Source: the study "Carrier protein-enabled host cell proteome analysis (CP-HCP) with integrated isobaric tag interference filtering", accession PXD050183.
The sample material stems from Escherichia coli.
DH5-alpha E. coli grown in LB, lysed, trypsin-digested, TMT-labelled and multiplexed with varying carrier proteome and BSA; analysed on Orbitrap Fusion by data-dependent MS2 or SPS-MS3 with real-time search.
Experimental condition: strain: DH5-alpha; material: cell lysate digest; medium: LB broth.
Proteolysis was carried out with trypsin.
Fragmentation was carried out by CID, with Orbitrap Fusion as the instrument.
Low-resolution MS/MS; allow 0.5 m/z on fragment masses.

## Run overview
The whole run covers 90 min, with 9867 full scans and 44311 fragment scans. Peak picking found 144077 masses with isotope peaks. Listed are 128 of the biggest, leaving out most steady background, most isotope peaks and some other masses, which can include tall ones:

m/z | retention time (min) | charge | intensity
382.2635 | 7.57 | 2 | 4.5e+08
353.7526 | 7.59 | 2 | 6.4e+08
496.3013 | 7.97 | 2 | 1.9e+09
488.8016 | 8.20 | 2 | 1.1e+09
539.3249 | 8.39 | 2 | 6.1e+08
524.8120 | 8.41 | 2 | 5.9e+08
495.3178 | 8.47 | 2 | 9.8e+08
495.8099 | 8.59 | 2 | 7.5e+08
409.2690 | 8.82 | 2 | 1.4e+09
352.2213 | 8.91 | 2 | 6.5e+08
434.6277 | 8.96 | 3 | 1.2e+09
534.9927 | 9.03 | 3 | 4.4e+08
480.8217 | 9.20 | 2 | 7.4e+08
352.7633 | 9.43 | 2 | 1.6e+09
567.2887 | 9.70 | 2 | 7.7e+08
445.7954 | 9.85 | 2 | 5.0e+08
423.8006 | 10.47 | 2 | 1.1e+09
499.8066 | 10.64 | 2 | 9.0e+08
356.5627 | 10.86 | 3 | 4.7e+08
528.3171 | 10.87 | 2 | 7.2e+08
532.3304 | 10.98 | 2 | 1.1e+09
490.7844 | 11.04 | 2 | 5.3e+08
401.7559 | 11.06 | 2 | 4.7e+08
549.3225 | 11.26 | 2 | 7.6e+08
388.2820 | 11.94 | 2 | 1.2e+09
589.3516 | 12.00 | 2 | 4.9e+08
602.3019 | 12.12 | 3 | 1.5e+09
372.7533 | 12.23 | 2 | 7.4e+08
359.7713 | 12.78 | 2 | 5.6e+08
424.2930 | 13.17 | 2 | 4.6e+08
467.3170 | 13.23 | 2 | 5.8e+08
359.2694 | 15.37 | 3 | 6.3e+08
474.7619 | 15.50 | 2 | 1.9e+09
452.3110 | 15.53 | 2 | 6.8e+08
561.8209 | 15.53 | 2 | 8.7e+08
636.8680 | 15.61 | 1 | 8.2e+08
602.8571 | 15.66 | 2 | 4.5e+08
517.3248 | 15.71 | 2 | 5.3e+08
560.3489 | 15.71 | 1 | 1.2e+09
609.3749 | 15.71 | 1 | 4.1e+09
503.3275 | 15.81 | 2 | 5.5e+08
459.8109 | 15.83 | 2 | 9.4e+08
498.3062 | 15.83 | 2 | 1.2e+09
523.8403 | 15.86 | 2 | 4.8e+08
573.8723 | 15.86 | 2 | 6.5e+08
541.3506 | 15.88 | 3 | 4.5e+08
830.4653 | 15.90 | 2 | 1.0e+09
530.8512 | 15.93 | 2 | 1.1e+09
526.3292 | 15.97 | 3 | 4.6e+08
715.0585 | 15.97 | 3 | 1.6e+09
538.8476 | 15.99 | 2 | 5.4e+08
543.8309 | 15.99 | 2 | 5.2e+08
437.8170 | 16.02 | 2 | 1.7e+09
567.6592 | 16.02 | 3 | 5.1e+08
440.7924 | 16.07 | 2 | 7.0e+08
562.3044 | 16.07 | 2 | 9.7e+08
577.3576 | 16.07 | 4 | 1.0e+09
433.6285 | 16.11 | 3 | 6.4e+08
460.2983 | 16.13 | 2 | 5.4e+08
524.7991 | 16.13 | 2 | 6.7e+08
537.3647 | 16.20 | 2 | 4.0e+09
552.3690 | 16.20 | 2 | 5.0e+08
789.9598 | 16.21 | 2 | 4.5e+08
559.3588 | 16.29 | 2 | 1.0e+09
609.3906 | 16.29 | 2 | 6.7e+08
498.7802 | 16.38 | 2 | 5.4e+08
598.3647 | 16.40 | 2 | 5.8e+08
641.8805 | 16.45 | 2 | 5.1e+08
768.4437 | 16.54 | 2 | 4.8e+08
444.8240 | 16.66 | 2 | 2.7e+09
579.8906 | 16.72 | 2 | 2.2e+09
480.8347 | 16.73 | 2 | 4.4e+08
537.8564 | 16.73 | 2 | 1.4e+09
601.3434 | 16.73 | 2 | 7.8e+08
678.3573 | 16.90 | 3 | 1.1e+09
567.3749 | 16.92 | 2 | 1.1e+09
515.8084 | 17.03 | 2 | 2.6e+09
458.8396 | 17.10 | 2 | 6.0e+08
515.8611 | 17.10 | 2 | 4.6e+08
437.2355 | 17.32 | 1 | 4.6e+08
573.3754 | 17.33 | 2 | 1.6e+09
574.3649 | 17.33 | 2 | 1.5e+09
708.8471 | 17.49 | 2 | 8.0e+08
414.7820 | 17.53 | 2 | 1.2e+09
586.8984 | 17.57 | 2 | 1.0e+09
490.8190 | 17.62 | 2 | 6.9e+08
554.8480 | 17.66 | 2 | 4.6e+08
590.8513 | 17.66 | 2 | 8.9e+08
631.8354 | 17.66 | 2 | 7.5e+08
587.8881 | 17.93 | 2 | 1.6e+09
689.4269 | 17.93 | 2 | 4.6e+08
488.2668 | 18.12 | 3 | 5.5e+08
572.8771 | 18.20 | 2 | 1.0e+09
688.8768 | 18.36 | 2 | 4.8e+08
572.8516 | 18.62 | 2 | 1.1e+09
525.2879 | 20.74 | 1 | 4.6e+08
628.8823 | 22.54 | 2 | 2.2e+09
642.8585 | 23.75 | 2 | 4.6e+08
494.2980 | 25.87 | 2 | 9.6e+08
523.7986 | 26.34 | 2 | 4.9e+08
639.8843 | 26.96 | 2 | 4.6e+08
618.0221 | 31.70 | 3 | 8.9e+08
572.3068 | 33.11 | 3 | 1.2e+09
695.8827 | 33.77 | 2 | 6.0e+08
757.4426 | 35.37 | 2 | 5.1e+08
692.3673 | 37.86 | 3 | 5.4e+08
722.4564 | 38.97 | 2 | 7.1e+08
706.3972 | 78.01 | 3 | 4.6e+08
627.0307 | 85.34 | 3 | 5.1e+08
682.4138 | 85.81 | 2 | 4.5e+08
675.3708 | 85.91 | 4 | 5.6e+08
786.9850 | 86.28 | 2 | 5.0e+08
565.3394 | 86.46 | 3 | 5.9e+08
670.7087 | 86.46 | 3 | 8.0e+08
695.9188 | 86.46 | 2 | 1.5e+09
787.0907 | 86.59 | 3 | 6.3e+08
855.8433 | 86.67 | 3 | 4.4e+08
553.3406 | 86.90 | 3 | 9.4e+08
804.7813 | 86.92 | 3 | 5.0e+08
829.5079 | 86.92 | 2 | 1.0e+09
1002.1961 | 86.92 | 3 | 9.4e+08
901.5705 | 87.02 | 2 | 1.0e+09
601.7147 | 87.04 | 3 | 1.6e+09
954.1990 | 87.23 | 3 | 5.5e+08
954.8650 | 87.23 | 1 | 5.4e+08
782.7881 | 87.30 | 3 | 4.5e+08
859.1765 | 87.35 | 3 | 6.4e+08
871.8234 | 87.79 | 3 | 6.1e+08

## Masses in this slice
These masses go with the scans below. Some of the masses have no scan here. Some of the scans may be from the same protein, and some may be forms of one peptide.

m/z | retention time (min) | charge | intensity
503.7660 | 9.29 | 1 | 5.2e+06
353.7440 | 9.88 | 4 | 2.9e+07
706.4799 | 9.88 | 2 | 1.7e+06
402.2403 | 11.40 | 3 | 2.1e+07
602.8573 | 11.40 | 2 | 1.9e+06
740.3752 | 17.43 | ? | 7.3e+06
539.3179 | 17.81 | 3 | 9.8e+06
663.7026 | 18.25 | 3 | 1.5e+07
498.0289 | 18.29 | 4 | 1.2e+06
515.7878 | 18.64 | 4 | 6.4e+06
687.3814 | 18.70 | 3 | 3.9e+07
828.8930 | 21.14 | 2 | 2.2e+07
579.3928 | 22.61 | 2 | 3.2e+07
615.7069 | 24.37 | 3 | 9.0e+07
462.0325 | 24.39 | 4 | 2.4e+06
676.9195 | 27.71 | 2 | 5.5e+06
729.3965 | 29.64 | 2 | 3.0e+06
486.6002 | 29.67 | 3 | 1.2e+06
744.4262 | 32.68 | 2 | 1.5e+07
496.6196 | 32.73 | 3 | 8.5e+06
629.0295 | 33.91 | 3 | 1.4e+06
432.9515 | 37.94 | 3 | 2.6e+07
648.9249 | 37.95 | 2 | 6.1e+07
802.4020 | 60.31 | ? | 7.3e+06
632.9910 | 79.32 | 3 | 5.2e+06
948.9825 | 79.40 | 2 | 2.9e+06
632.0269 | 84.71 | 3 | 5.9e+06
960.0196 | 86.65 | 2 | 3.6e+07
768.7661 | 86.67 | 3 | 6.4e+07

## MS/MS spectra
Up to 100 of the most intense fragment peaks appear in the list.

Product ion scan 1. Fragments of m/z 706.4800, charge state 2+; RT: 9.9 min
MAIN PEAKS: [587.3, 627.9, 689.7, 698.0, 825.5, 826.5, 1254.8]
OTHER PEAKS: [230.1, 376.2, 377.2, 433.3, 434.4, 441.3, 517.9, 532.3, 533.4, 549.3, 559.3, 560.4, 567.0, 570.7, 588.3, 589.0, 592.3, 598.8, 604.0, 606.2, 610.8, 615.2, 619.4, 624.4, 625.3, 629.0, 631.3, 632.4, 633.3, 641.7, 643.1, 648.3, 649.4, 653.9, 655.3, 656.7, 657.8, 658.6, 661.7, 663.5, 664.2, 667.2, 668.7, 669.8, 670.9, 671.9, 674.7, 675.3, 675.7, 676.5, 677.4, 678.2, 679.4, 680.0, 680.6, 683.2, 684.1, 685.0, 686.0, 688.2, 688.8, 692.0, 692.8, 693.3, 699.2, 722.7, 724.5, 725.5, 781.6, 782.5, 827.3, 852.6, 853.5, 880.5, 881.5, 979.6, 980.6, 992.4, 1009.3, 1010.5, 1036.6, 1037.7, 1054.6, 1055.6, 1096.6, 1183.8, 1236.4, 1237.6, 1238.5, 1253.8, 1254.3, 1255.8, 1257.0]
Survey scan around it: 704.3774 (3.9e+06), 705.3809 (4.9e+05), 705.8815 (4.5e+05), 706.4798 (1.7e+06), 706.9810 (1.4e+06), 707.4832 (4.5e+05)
Identified fragments:
376.2	y1+ +K[TMT6plex]
433.3	y2+ +G
532.3	y3+ +V
825.5	y6+ +HGV
587.3	b1+ +[TMT6plex]-K[TMT6plex]
724.5	b2+ +H
781.6	b3+ +G
880.5	b4+ +V
979.6	b5+ +V
434.4	y2+ isotope
Peptide call: [TMT6plex]-K[TMT6plex]HGVVGK[TMT6plex] (prob. 0.98)
Source protein: Aconitate hydratase A (acnA, P25516)

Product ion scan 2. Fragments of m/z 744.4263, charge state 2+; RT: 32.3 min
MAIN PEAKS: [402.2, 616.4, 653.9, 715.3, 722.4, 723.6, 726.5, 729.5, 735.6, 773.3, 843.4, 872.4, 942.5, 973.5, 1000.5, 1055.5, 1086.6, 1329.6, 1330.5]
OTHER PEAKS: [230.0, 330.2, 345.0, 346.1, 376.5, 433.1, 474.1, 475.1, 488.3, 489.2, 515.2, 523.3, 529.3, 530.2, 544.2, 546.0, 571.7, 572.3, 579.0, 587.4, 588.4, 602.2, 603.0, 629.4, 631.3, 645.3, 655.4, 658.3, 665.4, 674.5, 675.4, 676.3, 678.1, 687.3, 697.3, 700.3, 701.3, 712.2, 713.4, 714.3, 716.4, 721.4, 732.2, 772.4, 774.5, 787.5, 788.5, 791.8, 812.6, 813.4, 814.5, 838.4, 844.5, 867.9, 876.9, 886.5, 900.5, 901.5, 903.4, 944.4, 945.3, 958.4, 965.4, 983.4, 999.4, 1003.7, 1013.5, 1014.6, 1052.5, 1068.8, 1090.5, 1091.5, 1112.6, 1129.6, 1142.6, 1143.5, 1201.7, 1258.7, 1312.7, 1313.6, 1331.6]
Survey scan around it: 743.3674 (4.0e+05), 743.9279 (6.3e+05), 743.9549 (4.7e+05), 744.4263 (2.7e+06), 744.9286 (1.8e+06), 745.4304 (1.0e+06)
Identified fragments:
346.1	y3+ +GNR
433.1	y4+ +S
645.3	y6+ +VL
716.4	y7+ +A
773.3	y8+ +G
872.4	y9+ +V
973.5	y10+ +T
1086.6	y11+ +L
1201.7	y12+ +D
402.2	b2+ +[TMT6plex]-GD
515.2	b3+ +L
616.4	b4+ +T
715.3	b5+ +V
772.4	b6+ +G
843.4	b7+ +A
942.5	b8+ +V
1055.5	b9+ +L
1142.6	b10+ +S
1313.6	b12+ +GN
529.3	y5-NH3+
697.3	b5-H2O+
687.3	a5+
735.6	prec-H2O++
774.5	y8+ isotope
844.5	b7+ isotope
1143.5	b10+ isotope
Peptide call: [TMT6plex]-GDLTVGAVLSGNR (prob. 0.99)
Source protein: a variant or close relative of Aconitate hydratase A (acnA, P25516)

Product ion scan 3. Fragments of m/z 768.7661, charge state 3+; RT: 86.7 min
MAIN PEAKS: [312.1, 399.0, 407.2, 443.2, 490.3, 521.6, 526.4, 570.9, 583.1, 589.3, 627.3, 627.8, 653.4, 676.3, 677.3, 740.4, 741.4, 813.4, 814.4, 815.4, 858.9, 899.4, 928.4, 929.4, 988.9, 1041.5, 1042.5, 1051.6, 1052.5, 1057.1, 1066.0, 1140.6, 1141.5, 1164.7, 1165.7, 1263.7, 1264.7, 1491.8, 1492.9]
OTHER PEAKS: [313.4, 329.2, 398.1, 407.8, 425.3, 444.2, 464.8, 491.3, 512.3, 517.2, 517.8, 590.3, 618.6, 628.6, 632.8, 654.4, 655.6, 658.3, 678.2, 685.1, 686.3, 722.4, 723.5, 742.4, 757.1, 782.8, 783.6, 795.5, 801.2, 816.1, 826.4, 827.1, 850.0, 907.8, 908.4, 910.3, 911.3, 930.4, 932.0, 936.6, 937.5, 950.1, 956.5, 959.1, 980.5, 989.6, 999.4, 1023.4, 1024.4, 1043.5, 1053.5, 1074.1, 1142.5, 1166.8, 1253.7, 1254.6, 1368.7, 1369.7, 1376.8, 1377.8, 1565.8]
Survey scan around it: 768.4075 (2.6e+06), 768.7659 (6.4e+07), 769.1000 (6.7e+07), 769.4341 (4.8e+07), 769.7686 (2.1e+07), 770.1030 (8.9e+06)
Identified fragments:
490.3	y4+
589.3	y5+ +V
676.3	y6+ +S
813.4	y7+ +H
407.2	y7++
928.4	y8+ +D
464.8	y8++
1041.5	y9+ +I
521.6	y9++
1140.6	y10+ +V
570.9	y10++
1253.7	y11+ +L
627.8	y11++
1368.7	y12+ +D
685.1	y12++
826.4	y15++ +SPV
932.0	y17++ +PL
988.9	y18++ +N
329.2	b1+ +[TMT6plex]-V
443.2	b2+ +N
653.4	b4+ +PL
740.4	b5+ +S
936.6	b7+ +PV
1051.6	b8+ +D
526.4	b8++
1164.7	b9+ +L
1263.7	b10+ +V
632.8	b10++
1376.8	b11+ +I
1491.8	b12+ +D
858.9	b14++ +HS
1066.0	b18++
658.3	y6-H2O+
425.3	b2-H2O+
722.4	b5-H2O+
723.5	b5-NH3+
512.3	a3+ or y9-H2O++
583.1	b9++ or y16-H2O+++
1057.1	b18-NH3++ or b18-H2O++
444.2	b2+ isotope
491.3	y4+ isotope
590.3	y5+ isotope
654.4	b4+ isotope
677.3	y6+ isotope
741.4	b5+ isotope
929.4	y8+ isotope
1042.5	y9+ isotope
1052.5	b8+ isotope
1165.7	b9+ isotope
1254.6	y11+ isotope
1377.8	b11+ isotope
Peptide call: [TMT6plex]-VNPLSPVDLVIDHSVTVDR (prob. 0.99)
Source protein: Aconitate hydratase A (acnA, P25516)

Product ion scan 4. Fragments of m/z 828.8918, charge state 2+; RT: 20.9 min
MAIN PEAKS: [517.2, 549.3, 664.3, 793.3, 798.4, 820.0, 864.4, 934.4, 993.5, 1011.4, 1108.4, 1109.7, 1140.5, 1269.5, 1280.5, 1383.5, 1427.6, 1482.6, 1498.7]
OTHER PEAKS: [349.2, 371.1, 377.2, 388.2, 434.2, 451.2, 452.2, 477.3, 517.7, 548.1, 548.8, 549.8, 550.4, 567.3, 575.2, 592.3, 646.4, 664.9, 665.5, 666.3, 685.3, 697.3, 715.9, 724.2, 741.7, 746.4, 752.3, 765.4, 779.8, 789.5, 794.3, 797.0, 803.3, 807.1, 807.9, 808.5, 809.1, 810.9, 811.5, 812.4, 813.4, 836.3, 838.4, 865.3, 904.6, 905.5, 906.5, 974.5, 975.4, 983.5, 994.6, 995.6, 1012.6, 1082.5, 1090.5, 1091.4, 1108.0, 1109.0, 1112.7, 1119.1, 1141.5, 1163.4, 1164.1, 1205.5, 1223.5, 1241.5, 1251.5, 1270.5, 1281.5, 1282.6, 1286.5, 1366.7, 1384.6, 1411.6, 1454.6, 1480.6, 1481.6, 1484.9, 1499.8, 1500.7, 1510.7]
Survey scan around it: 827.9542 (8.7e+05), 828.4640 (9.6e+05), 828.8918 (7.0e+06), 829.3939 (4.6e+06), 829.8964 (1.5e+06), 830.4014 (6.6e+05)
Identified fragments:
388.2	y3+ +NVR
517.2	y4+ +E
864.4	y7+ +AFE
993.5	y8+ +E
1108.4	y9+ +D
1223.5	y10+ +D
1280.5	y11+ +G
377.2	b1+ +[TMT6plex]-F
434.2	b2+ +G
549.3	b3+ +D
664.3	b4+ +D
1011.4	b7+ +EAF
1140.5	b8+ +E
1269.5	b9+ +E
1383.5	b10+ +N
1482.6	b11+ +V
371.1	y3-NH3+
975.4	y8-H2O+
1090.5	y9-H2O+
1205.5	y10-H2O+
1251.5	b9-H2O+
349.2	a1+
765.4	a5+
983.5	a7+
1241.5	a9+
1454.6	a11+
793.3	y6+ or b5+
820.0	prec-H2O++
865.3	y7+ isotope
994.6	y8+ isotope
1012.6	b7+ isotope
1141.5	b8+ isotope
1270.5	b9+ isotope
1281.5	y11+ isotope
1384.6	b10+ isotope
Peptide call: [TMT6plex]-FGDDEAFEENVR (prob. 0.99)
Source protein: Aconitate hydratase A (acnA, P25516)

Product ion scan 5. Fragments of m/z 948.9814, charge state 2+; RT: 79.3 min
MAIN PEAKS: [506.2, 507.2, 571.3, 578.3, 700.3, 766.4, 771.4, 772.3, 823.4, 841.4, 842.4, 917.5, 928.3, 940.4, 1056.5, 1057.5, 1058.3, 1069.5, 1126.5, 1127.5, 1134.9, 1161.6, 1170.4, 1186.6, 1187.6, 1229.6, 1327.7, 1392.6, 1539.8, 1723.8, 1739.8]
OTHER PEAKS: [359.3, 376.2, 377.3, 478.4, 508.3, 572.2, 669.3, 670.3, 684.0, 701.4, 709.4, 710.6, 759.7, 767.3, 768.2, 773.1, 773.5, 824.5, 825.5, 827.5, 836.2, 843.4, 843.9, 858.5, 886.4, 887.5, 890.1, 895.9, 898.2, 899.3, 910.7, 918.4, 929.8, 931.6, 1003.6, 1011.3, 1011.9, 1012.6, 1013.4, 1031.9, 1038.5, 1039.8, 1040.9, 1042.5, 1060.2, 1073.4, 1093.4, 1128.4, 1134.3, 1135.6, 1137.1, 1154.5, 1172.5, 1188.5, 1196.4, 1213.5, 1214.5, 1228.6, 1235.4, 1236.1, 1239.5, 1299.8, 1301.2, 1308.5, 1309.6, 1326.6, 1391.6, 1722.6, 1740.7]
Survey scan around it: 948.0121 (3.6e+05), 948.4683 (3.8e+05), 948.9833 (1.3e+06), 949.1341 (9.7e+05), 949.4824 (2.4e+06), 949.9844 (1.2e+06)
Identified fragments:
571.3	y5+
771.4	y7+ +SL
886.4	y8+ +D
1056.5	y10+ +GL
1228.6	y12+ +GD
1391.6	y13+ +Y
359.3	b1+ +[TMT6plex]-E
506.2	b2+ +F
669.3	b3+ +Y
841.4	b5+ +GD
1126.5	b8+ +GLD
1213.5	b9+ +S
1326.6	b10+ +L
1038.5	y10-H2O+
823.4	b5-H2O+
1308.5	b10-H2O+
478.4	a2+
670.3	b3+ isotope
824.5	b5-H2O+ isotope
Peptide call: [TMT6plex]-EFYGDGLDSLPLADR (prob. 0.99)
Source protein: Aconitate hydratase A (acnA, P25516)

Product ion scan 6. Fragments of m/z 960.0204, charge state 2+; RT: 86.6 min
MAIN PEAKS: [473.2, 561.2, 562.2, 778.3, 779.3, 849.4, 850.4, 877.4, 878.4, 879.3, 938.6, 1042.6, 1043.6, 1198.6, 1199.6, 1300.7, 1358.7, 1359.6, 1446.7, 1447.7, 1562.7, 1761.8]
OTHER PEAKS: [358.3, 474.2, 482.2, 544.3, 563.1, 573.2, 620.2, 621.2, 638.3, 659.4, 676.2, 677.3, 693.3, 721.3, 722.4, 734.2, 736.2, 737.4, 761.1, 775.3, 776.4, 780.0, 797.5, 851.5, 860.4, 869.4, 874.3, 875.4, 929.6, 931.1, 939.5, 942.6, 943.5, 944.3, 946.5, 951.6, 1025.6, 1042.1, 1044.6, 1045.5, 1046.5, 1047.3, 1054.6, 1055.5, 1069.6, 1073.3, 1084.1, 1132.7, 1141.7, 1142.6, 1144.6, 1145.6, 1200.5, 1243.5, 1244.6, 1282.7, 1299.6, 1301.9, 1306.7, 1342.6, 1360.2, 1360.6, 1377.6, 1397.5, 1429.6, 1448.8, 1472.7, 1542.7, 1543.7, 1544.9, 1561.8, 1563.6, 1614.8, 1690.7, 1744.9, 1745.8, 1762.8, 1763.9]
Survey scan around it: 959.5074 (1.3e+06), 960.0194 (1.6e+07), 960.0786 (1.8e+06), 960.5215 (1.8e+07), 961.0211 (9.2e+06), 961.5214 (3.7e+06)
Identified fragments:
561.2	y5+
676.2	y6+ +D
775.3	y7+ +V
1042.6	y10+ +PAV
1141.7	y11+ +V
1198.6	y12+ +G
1299.6	y13+ +T
1446.7	y14+ +F
1561.8	y15+ +D
358.3	b1+ +[TMT6plex]-Q
473.2	b2+ +D
620.2	b3+ +F
721.3	b4+ +T
778.3	b5+ +G
877.4	b6+ +V
1144.6	b9+ +PAV
1243.5	b10+ +V
1358.7	b11+ +D
1542.7	b13+ +LA
1744.9	b15+ +AM
544.3	y5-NH3+
1025.6	y10-NH3+
1282.7	y13-NH3+
1429.6	y14-NH3+
1543.7	y15-H2O+
860.4	b6-NH3+
693.3	a4+
849.4	a6+
946.5	a7+
474.2	b2+ isotope
776.4	y7+ isotope
1745.8	b15+ isotope
Peptide call: [TMT6plex]-QDFTGVPAVVDLAAMR (prob. 0.99)
Source protein: Aconitate hydratase A (acnA, P25516)

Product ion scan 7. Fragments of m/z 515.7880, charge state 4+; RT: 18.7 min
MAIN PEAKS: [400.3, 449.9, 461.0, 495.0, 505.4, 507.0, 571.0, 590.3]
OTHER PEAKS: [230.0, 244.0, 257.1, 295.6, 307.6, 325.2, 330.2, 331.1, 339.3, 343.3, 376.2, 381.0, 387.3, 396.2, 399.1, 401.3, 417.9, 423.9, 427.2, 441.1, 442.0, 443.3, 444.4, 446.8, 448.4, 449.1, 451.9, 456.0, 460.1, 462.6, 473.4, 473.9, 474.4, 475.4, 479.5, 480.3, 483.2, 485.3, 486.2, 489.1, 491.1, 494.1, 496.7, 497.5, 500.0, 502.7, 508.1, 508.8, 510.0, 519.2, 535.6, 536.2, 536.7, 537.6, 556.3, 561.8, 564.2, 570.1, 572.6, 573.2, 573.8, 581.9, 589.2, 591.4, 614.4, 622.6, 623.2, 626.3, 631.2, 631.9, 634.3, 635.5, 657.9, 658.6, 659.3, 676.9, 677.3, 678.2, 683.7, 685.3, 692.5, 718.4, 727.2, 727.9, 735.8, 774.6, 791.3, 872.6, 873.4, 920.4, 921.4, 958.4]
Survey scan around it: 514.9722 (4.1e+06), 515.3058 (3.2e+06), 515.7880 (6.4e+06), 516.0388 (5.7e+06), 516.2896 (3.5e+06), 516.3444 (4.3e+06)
Identified fragments:
376.2	y1+ +K[TMT6plex]
614.4	y3+ +TH
400.3	y5++ +NA
449.9	y6++ +V
571.0	y8++ +LE
635.5	y9++ +E
491.1	y11+++ +SN
448.4	b2+ +[TMT6plex]-AF
590.3	b4+ +AA
677.3	b5+ +S
791.3	b6+ +N
920.4	b7+ +E
461.0	b7++
581.9	b9++ +LE
505.4	y7-H2O++
451.9	b7-H2O++
591.4	b4+ isotope
678.2	b5+ isotope
921.4	b7+ isotope
Peptide call: [TMT6plex]-AFAASNELEVNATHK[TMT6plex] (prob. 0.99)
Source protein: Aconitate hydratase A (acnA, P25516)

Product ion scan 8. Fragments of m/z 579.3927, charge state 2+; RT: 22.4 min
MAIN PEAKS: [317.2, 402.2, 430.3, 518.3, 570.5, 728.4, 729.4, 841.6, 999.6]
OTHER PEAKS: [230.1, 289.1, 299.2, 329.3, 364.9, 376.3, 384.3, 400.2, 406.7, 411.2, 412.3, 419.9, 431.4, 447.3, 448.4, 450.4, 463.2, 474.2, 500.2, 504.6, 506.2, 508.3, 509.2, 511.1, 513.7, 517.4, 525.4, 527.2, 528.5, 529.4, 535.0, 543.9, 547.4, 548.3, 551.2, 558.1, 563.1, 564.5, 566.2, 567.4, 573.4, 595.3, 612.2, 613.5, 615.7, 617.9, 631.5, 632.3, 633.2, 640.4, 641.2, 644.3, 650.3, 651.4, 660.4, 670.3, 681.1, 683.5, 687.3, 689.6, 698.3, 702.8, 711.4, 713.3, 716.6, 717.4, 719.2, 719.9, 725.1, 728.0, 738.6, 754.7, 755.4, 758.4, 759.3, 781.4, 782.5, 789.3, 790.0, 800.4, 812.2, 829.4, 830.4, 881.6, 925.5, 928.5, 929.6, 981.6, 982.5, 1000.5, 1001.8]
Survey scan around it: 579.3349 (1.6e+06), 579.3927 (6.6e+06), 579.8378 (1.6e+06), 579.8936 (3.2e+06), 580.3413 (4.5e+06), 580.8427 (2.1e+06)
Identified fragments:
376.3	y1+ +K[TMT6plex]
447.3	y2+ +A
518.3	y3+ +A
631.5	y4+ +L
728.4	y5+ +P
841.6	y6+ +L
317.2	b1+ +[TMT6plex]-S
430.3	b2+ +L
527.2	b3+ +P
640.4	b4+ +L
711.4	b5+ +A
782.5	b6+ +A
412.3	b2-H2O+
402.2	a2+
570.5	prec-H2O++
431.4	b2+ isotope
632.3	y4+ isotope
641.2	b4+ isotope
729.4	y5+ isotope
Peptide call: [TMT6plex]-SLPLAAK[TMT6plex] (prob. 0.99)
Source protein: Aconitate hydratase A (acnA, P25516)

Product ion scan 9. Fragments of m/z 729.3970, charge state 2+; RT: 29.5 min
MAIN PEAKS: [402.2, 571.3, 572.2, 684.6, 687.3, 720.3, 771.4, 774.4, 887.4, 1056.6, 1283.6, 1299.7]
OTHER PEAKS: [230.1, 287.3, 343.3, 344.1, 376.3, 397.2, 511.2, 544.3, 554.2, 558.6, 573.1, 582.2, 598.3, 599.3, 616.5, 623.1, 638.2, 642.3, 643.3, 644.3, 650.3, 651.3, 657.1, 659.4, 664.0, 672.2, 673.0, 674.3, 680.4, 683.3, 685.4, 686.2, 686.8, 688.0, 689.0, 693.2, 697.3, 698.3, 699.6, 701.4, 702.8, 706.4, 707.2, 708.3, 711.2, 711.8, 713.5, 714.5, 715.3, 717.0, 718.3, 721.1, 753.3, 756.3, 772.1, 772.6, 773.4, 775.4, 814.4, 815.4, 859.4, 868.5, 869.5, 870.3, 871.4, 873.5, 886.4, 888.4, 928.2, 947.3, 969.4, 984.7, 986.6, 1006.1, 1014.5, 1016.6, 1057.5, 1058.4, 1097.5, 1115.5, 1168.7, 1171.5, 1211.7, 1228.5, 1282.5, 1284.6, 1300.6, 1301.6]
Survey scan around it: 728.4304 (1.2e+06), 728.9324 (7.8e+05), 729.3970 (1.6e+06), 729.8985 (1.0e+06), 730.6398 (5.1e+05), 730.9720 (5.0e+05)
Against scan 5, the neutral mass is about 439.17 Da lighter. The peaks in common include scan 5's y5+, y7+, y8+ and y10+. Moved by the same mass: that scan's b5+ to 402.2 (b2+ here), b8+ to 687.3 (b5+ here), b9+ to 774.4 (b6+ here), b10+ to 887.4 (b7+ here).
Identified fragments:
571.3	y5+
771.4	y7+ +SL
886.4	y8+ +D
1056.6	y10+ +GL
1171.5	y11+ +D
287.3	b1+ +[TMT6plex]-G
402.2	b2+ +D
687.3	b5+ +GLD
774.4	b6+ +S
887.4	b7+ +L
1097.5	b9+ +PL
1283.6	b11+ +AD
344.1	y3-NH3+
753.3	y7-H2O+
868.5	y8-H2O+
756.3	b6-H2O+
544.3	a4+
859.4	a7+
554.2	b4-H2O+ or y5-NH3+
869.5	b7-H2O+ or y8-NH3+
720.3	prec-H2O++
775.4	b6+ isotope
888.4	b7+ isotope
1057.5	y10+ isotope
1284.6	b11+ isotope
Peptide call: [TMT6plex]-GDGLDSLPLADR (prob. 0.99)
Source protein: Aconitate hydratase A (acnA, P25516)

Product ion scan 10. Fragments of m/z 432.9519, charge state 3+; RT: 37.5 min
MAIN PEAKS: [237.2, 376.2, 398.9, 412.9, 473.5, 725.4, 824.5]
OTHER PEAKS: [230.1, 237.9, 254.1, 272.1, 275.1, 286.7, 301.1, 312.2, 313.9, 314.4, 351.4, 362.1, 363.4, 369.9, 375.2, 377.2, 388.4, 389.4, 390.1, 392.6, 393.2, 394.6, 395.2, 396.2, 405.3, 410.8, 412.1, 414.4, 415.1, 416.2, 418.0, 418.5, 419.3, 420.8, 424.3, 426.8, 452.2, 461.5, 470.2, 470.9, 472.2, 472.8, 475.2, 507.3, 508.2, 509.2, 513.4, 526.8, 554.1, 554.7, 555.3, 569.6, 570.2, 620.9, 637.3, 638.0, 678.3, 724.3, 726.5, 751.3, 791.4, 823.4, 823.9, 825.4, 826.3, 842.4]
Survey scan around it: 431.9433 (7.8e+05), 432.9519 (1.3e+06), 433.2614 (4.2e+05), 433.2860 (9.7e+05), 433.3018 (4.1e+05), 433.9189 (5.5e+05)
Identified fragments:
376.2	y1+ +K[TMT6plex]
473.5	y2+ +P
237.2	y2++
286.7	y3++ +V
513.4	b3+ +[TMT6plex]-VAL
725.4	b5+ +PD
824.5	b6+ +V
412.9	b6++
426.8	prec-H2O+++
377.2	y1+ isotope
726.5	b5+ isotope
825.4	b6+ isotope
Peptide call: [TMT6plex]-VALPDVPK[TMT6plex] (prob. 0.85)
Source protein: Aconitate hydratase A (acnA, P25516)

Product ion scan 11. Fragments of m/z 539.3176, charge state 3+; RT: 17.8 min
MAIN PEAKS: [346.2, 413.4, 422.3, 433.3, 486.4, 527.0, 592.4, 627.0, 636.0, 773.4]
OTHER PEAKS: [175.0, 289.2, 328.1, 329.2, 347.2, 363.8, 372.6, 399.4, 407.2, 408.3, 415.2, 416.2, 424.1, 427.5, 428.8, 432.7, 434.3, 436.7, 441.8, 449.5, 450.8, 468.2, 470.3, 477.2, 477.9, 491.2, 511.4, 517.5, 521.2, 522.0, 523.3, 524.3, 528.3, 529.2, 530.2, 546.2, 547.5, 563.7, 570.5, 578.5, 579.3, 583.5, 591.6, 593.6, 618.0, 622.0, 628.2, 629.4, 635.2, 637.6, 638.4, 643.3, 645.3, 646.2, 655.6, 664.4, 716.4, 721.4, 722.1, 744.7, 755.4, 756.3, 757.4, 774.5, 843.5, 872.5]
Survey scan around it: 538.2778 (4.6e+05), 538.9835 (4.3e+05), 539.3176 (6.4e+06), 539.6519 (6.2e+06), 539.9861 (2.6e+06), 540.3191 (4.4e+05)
Compared with scan 2, the neutral mass is about 128.09 Da heavier. Recurring here: that scan's y3+, y4+, y6+, y7+ and y8+. Moved by the same mass: scan 2's b2+ to 530.2 (b3+ here).
Identified fragments:
289.2	y2+ +NR
346.2	y3+ +G
433.3	y4+ +S
546.2	y5+ +L
645.3	y6+ +V
716.4	y7+ +A
773.4	y8+ +G
436.7	y9++ +V
530.2	b3+ +K[TMT6plex]GD
422.3	b6++ +LTV
450.8	b7++ +G
486.4	b8++ +A
592.4	b10++ +VL
636.0	b11++ +S
664.4	b12++ +G
721.4	b13++ +N
528.3	y5-H2O+
756.3	y8-NH3+
413.4	b6-H2O++
527.0	b9-H2O++
583.5	b10-H2O++
627.0	b11-H2O++
434.3	y4+ isotope
646.2	y6+ isotope
757.4	y8-NH3+ isotope
774.5	y8+ isotope
Peptide call: K[TMT6plex]GDLTVGAVLSGNR (prob. 0.65) or [TMT6plex]-KGDLTVGAVLSGNR (prob. 0.30)
These differ only in where the modification sits.
Source protein: a variant or close relative of Aconitate hydratase A (acnA, P25516)

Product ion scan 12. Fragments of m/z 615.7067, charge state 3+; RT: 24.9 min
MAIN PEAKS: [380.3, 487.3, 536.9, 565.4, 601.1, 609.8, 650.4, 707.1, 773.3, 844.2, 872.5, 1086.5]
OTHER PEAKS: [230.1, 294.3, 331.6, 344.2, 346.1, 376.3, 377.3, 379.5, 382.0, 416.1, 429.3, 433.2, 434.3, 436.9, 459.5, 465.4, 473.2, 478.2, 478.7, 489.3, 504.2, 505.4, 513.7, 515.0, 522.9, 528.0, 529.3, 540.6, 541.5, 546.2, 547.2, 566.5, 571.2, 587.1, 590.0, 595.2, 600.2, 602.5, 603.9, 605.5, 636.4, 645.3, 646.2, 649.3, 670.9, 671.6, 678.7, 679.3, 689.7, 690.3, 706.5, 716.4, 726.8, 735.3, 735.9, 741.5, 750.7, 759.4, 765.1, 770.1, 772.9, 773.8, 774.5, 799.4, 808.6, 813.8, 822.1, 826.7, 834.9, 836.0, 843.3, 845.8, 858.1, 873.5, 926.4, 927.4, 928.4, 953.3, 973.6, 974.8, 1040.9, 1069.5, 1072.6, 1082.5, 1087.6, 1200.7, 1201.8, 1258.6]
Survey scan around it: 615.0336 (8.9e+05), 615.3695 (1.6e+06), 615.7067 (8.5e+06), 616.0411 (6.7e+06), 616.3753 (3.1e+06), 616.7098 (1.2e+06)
Compared with scan 2, this peptide measures about 357.26 Da heavier. Recurring here: scan 2's y3+, y4+, y6+, y7+, y8+ and y11+. Shifted by that mass: scan 2's b7+ to 1200.7 (b8+ here).
Identified fragments:
346.1	y3+ +GNR
433.2	y4+ +S
546.2	y5+ +L
645.3	y6+ +V
716.4	y7+ +A
773.3	y8+ +G
1086.5	y11+ +LTV
1258.6	y13+ +GD
380.3	b3++ +[TMT6plex]-K[TMT6plex]GD
536.9	b6++ +LTV
565.4	b7++ +G
1200.7	b8+ +A
650.4	b9++ +V
707.1	b10++ +L
836.0	b13++ +SGN
416.1	y4-NH3+
436.9	y9++ or b4++
487.3	y10++ or b5++
601.1	b8++ or y12++
872.5	y9+ or b4+
973.6	b5+ or y10+
609.8	prec-H2O+++
434.3	y4+ isotope
547.2	y5+ isotope
646.2	y6+ isotope
1087.6	y11+ isotope
Peptide call: [TMT6plex]-K[TMT6plex]GDLTVGAVLSGNR (prob. 0.99)
Source protein: a variant or close relative of Aconitate hydratase A (acnA, P25516)

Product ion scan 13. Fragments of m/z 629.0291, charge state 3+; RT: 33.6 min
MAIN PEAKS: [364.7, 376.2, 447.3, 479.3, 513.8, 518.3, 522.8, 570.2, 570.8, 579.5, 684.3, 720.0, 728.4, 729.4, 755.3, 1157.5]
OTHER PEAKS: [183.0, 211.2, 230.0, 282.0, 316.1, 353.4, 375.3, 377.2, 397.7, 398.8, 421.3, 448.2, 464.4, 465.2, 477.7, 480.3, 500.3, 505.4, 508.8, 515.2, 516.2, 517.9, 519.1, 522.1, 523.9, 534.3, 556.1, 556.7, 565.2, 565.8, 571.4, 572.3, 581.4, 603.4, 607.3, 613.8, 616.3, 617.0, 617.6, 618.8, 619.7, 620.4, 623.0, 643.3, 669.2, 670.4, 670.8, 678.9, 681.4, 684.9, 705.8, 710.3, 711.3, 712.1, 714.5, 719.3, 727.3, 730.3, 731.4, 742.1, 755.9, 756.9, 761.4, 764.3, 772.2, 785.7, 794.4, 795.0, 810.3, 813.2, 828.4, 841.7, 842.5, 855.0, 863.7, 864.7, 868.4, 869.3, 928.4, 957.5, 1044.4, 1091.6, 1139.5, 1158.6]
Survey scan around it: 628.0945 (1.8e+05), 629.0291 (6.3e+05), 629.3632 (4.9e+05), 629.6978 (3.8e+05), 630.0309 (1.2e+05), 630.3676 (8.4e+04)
Compared with scan 8, the neutral mass is about 727.29 Da heavier. Recurring here: that scan's y1+, y2+, y3+ and y5+. Shifted by that mass: that scan's b2+ to 1157.5 (b7+ here).
Identified fragments:
376.2	y1+ +K[TMT6plex]
447.3	y2+ +A
518.3	y3+ +A
728.4	y5+ +PL
364.7	y5++
1091.6	y8+ +YSL
519.1	y11+++ +YHY
794.4	b4+
397.7	b4++
957.5	b5+ +Y
479.3	b5++
522.8	b6++ +S
1157.5	b7+ +L
579.5	b7++
684.3	b9++ +PL
720.0	b10++ +A
755.3	b11++ +A
513.8	b6-H2O++
1139.5	b7-H2O+
570.2	b7-H2O++
377.2	y1+ isotope
448.2	y2+ isotope
729.4	y5+ isotope
1158.6	b7+ isotope
Peptide call: [TMT6plex]-TYHYYSLPLAAK[TMT6plex] (prob. 0.99)
Source protein: Aconitate hydratase A (acnA, P25516)

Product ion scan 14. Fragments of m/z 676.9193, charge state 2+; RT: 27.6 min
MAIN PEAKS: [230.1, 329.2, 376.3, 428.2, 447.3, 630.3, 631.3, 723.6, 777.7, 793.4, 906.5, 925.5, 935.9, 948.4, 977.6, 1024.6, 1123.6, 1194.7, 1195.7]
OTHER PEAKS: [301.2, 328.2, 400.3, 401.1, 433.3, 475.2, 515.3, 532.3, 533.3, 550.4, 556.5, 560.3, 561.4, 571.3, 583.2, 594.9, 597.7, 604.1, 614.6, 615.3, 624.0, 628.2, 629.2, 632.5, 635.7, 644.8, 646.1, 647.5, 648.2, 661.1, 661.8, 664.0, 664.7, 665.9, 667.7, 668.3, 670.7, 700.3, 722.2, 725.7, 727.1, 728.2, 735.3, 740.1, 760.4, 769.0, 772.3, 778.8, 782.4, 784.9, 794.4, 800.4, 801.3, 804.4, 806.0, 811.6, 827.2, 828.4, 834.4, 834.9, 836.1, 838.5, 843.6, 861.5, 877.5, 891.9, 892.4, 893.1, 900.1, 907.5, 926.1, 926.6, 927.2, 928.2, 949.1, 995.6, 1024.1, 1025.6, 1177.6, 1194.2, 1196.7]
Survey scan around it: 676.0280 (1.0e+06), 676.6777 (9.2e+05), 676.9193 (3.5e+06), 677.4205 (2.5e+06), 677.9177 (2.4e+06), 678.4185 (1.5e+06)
Identified fragments:
376.3	y1+ +K[TMT6plex]
447.3	y2+ +A
560.3	y3+ +L
723.6	y4+ +Y
838.5	y5+ +D
925.5	y6+ +S
1024.6	y7+ +V
329.2	b1+ +[TMT6plex]-V
428.2	b2+ +V
515.3	b3+ +S
630.3	b4+ +D
793.4	b5+ +Y
906.5	b6+ +L
977.6	b7+ +A
301.2	a1+
400.3	a2+
667.7	prec-H2O++
561.4	y3+ isotope
631.3	b4+ isotope
794.4	b5+ isotope
1025.6	y7+ isotope
Peptide call: [TMT6plex]-VVSDYLAK[TMT6plex] (prob. 0.99)
Source protein: Aconitate hydratase A (acnA, P25516)

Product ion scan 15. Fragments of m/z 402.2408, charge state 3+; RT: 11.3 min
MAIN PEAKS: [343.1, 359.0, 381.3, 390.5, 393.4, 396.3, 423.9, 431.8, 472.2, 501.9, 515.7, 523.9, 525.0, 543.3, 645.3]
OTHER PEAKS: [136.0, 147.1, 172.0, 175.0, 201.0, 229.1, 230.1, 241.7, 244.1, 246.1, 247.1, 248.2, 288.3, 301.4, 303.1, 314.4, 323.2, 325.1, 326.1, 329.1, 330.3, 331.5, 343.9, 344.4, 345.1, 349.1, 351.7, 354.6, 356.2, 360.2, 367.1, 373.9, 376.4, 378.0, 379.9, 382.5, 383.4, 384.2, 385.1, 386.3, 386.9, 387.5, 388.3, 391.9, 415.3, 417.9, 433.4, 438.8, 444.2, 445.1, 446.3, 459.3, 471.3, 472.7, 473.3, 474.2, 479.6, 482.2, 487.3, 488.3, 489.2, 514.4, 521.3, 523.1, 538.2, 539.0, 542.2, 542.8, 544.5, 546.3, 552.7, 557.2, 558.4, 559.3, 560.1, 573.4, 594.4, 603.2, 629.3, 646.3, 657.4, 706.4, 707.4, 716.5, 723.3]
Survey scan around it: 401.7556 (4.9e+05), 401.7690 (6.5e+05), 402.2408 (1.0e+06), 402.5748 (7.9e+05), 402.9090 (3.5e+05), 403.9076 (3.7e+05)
Identified fragments:
175.0	y1+ +R
246.1	y2+ +A
343.1	y3+ +P
367.1	y6++ +AYR
423.9	y7++ +I
359.0	b1+ +[TMT6plex]-E
472.2	b2+ +I
543.3	b3+ +A
706.4	b4+ +Y
431.8	b5++ +R
515.7	b7++ +PA
482.2	y4-NH3+
645.3	y5-NH3+
396.3	prec-H2O+++
136.0	immonium Y
360.2	b1+ isotope
544.5	b3+ isotope
646.3	y5-NH3+ isotope
707.4	b4+ isotope
Peptide call: [TMT6plex]-EIAYRPAR (prob. 0.99)
Source protein: Aconitate hydratase A (acnA, P25516)

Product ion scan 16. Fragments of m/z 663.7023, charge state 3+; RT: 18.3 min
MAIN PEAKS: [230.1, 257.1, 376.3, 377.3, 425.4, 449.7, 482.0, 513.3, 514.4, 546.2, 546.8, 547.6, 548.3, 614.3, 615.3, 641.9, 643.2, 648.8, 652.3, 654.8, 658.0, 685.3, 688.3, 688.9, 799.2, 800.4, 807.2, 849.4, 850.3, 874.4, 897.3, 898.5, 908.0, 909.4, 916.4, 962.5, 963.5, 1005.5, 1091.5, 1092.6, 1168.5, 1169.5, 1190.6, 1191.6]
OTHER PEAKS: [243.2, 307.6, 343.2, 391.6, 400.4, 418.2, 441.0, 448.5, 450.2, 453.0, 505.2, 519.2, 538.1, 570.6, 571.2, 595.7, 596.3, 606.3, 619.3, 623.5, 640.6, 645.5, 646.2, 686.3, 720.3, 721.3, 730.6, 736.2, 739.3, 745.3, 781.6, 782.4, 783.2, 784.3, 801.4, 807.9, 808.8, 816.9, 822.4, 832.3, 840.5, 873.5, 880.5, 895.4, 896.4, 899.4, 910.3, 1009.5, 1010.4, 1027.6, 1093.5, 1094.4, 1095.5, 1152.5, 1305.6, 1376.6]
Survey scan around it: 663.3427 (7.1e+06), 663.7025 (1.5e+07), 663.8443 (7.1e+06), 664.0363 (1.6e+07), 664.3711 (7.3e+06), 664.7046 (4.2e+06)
Against scan 7, the neutral mass is about 71.04 Da lighter. The peaks in common include scan 7's y1+, y3+, y5++ and y8++. Shifted by that mass, divided by the ion's charge: that scan's b4+ to 519.2 (b3+ here), b5+ to 606.3 (b4+ here), b6+ to 720.3 (b5+ here), b7+ to 849.4 (b6+ here), b9++ to 546.2 (b8++ here).
Identified fragments:
376.3	y1+ +K[TMT6plex]
513.3	y2+ +H
257.1	y2++
614.3	y3+ +T
307.6	y3++
685.3	y4+ +A
400.4	y5++ +N
898.5	y6+ +V
1027.6	y7+ +E
571.2	y8++ +L
519.2	b3+ +[TMT6plex]-FAA
606.3	b4+ +S
720.3	b5+ +N
849.4	b6+ +E
962.5	b7+ +L
482.0	b7++
1091.5	b8+ +E
546.2	b8++
1190.6	b9+ +V
595.7	b9++
688.3	b11++ +NA
739.3	b12++ +T
782.4	y5-NH3+
1009.5	y7-H2O+
343.2	y4++ or y7+++
807.2	y13++ or b13++
658.0	prec-H2O+++
615.3	y3+ isotope
686.3	y4+ isotope
850.3	b6+ isotope
899.4	y6+ isotope
963.5	b7+ isotope
Peptide call: [TMT6plex]-FAASNELEVNATHK[TMT6plex] (prob. 0.99)
Source protein: Aconitate hydratase A (acnA, P25516)

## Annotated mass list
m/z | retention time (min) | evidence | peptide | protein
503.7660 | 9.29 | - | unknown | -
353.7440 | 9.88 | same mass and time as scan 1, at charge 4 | [TMT6plex]-K[TMT6plex]HGVVGK[TMT6plex] | acnA
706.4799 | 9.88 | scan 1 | [TMT6plex]-K[TMT6plex]HGVVGK[TMT6plex] | acnA
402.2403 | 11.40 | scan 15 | [TMT6plex]-EIAYRPAR | acnA
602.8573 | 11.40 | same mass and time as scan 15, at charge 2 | [TMT6plex]-EIAYRPAR | acnA
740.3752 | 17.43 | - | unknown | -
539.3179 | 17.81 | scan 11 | K[TMT6plex]GDLTVGAVLSGNR (site uncertain) | a variant or close relative of acnA
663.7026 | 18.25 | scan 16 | [TMT6plex]-FAASNELEVNATHK[TMT6plex] | acnA
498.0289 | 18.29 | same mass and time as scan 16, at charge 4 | [TMT6plex]-FAASNELEVNATHK[TMT6plex] | acnA
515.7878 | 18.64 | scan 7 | [TMT6plex]-AFAASNELEVNATHK[TMT6plex] | acnA
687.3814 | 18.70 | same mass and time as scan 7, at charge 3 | [TMT6plex]-AFAASNELEVNATHK[TMT6plex] | acnA
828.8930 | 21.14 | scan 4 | [TMT6plex]-FGDDEAFEENVR | acnA
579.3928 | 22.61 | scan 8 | [TMT6plex]-SLPLAAK[TMT6plex] | acnA
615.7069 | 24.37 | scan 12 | [TMT6plex]-K[TMT6plex]GDLTVGAVLSGNR | a variant or close relative of acnA
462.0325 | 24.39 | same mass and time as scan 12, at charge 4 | [TMT6plex]-K[TMT6plex]GDLTVGAVLSGNR | a variant or close relative of acnA
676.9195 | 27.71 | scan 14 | [TMT6plex]-VVSDYLAK[TMT6plex] | acnA
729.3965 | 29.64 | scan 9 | [TMT6plex]-GDGLDSLPLADR | acnA
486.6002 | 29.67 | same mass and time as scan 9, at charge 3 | [TMT6plex]-GDGLDSLPLADR | acnA
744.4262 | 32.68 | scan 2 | [TMT6plex]-GDLTVGAVLSGNR | a variant or close relative of acnA
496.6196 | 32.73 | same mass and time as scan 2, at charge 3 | [TMT6plex]-GDLTVGAVLSGNR | a variant or close relative of acnA
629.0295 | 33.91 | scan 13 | [TMT6plex]-TYHYYSLPLAAK[TMT6plex] | acnA
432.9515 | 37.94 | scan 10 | [TMT6plex]-VALPDVPK[TMT6plex] | acnA
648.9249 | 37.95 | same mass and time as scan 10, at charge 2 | [TMT6plex]-VALPDVPK[TMT6plex] | acnA
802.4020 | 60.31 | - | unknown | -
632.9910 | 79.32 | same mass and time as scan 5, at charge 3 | [TMT6plex]-EFYGDGLDSLPLADR | acnA
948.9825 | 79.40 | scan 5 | [TMT6plex]-EFYGDGLDSLPLADR | acnA
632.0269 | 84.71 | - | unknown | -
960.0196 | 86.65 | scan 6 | [TMT6plex]-QDFTGVPAVVDLAAMR | acnA
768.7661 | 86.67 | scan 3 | [TMT6plex]-VNPLSPVDLVIDHSVTVDR | acnA

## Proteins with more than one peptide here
- Scans 1, 2, 3, 4, 5, 6, 7, 8, 9, 10, 11, 12, 13, 14, 15 and 16: 15 peptides of Aconitate hydratase A (acnA, P25516) or of its close relatives.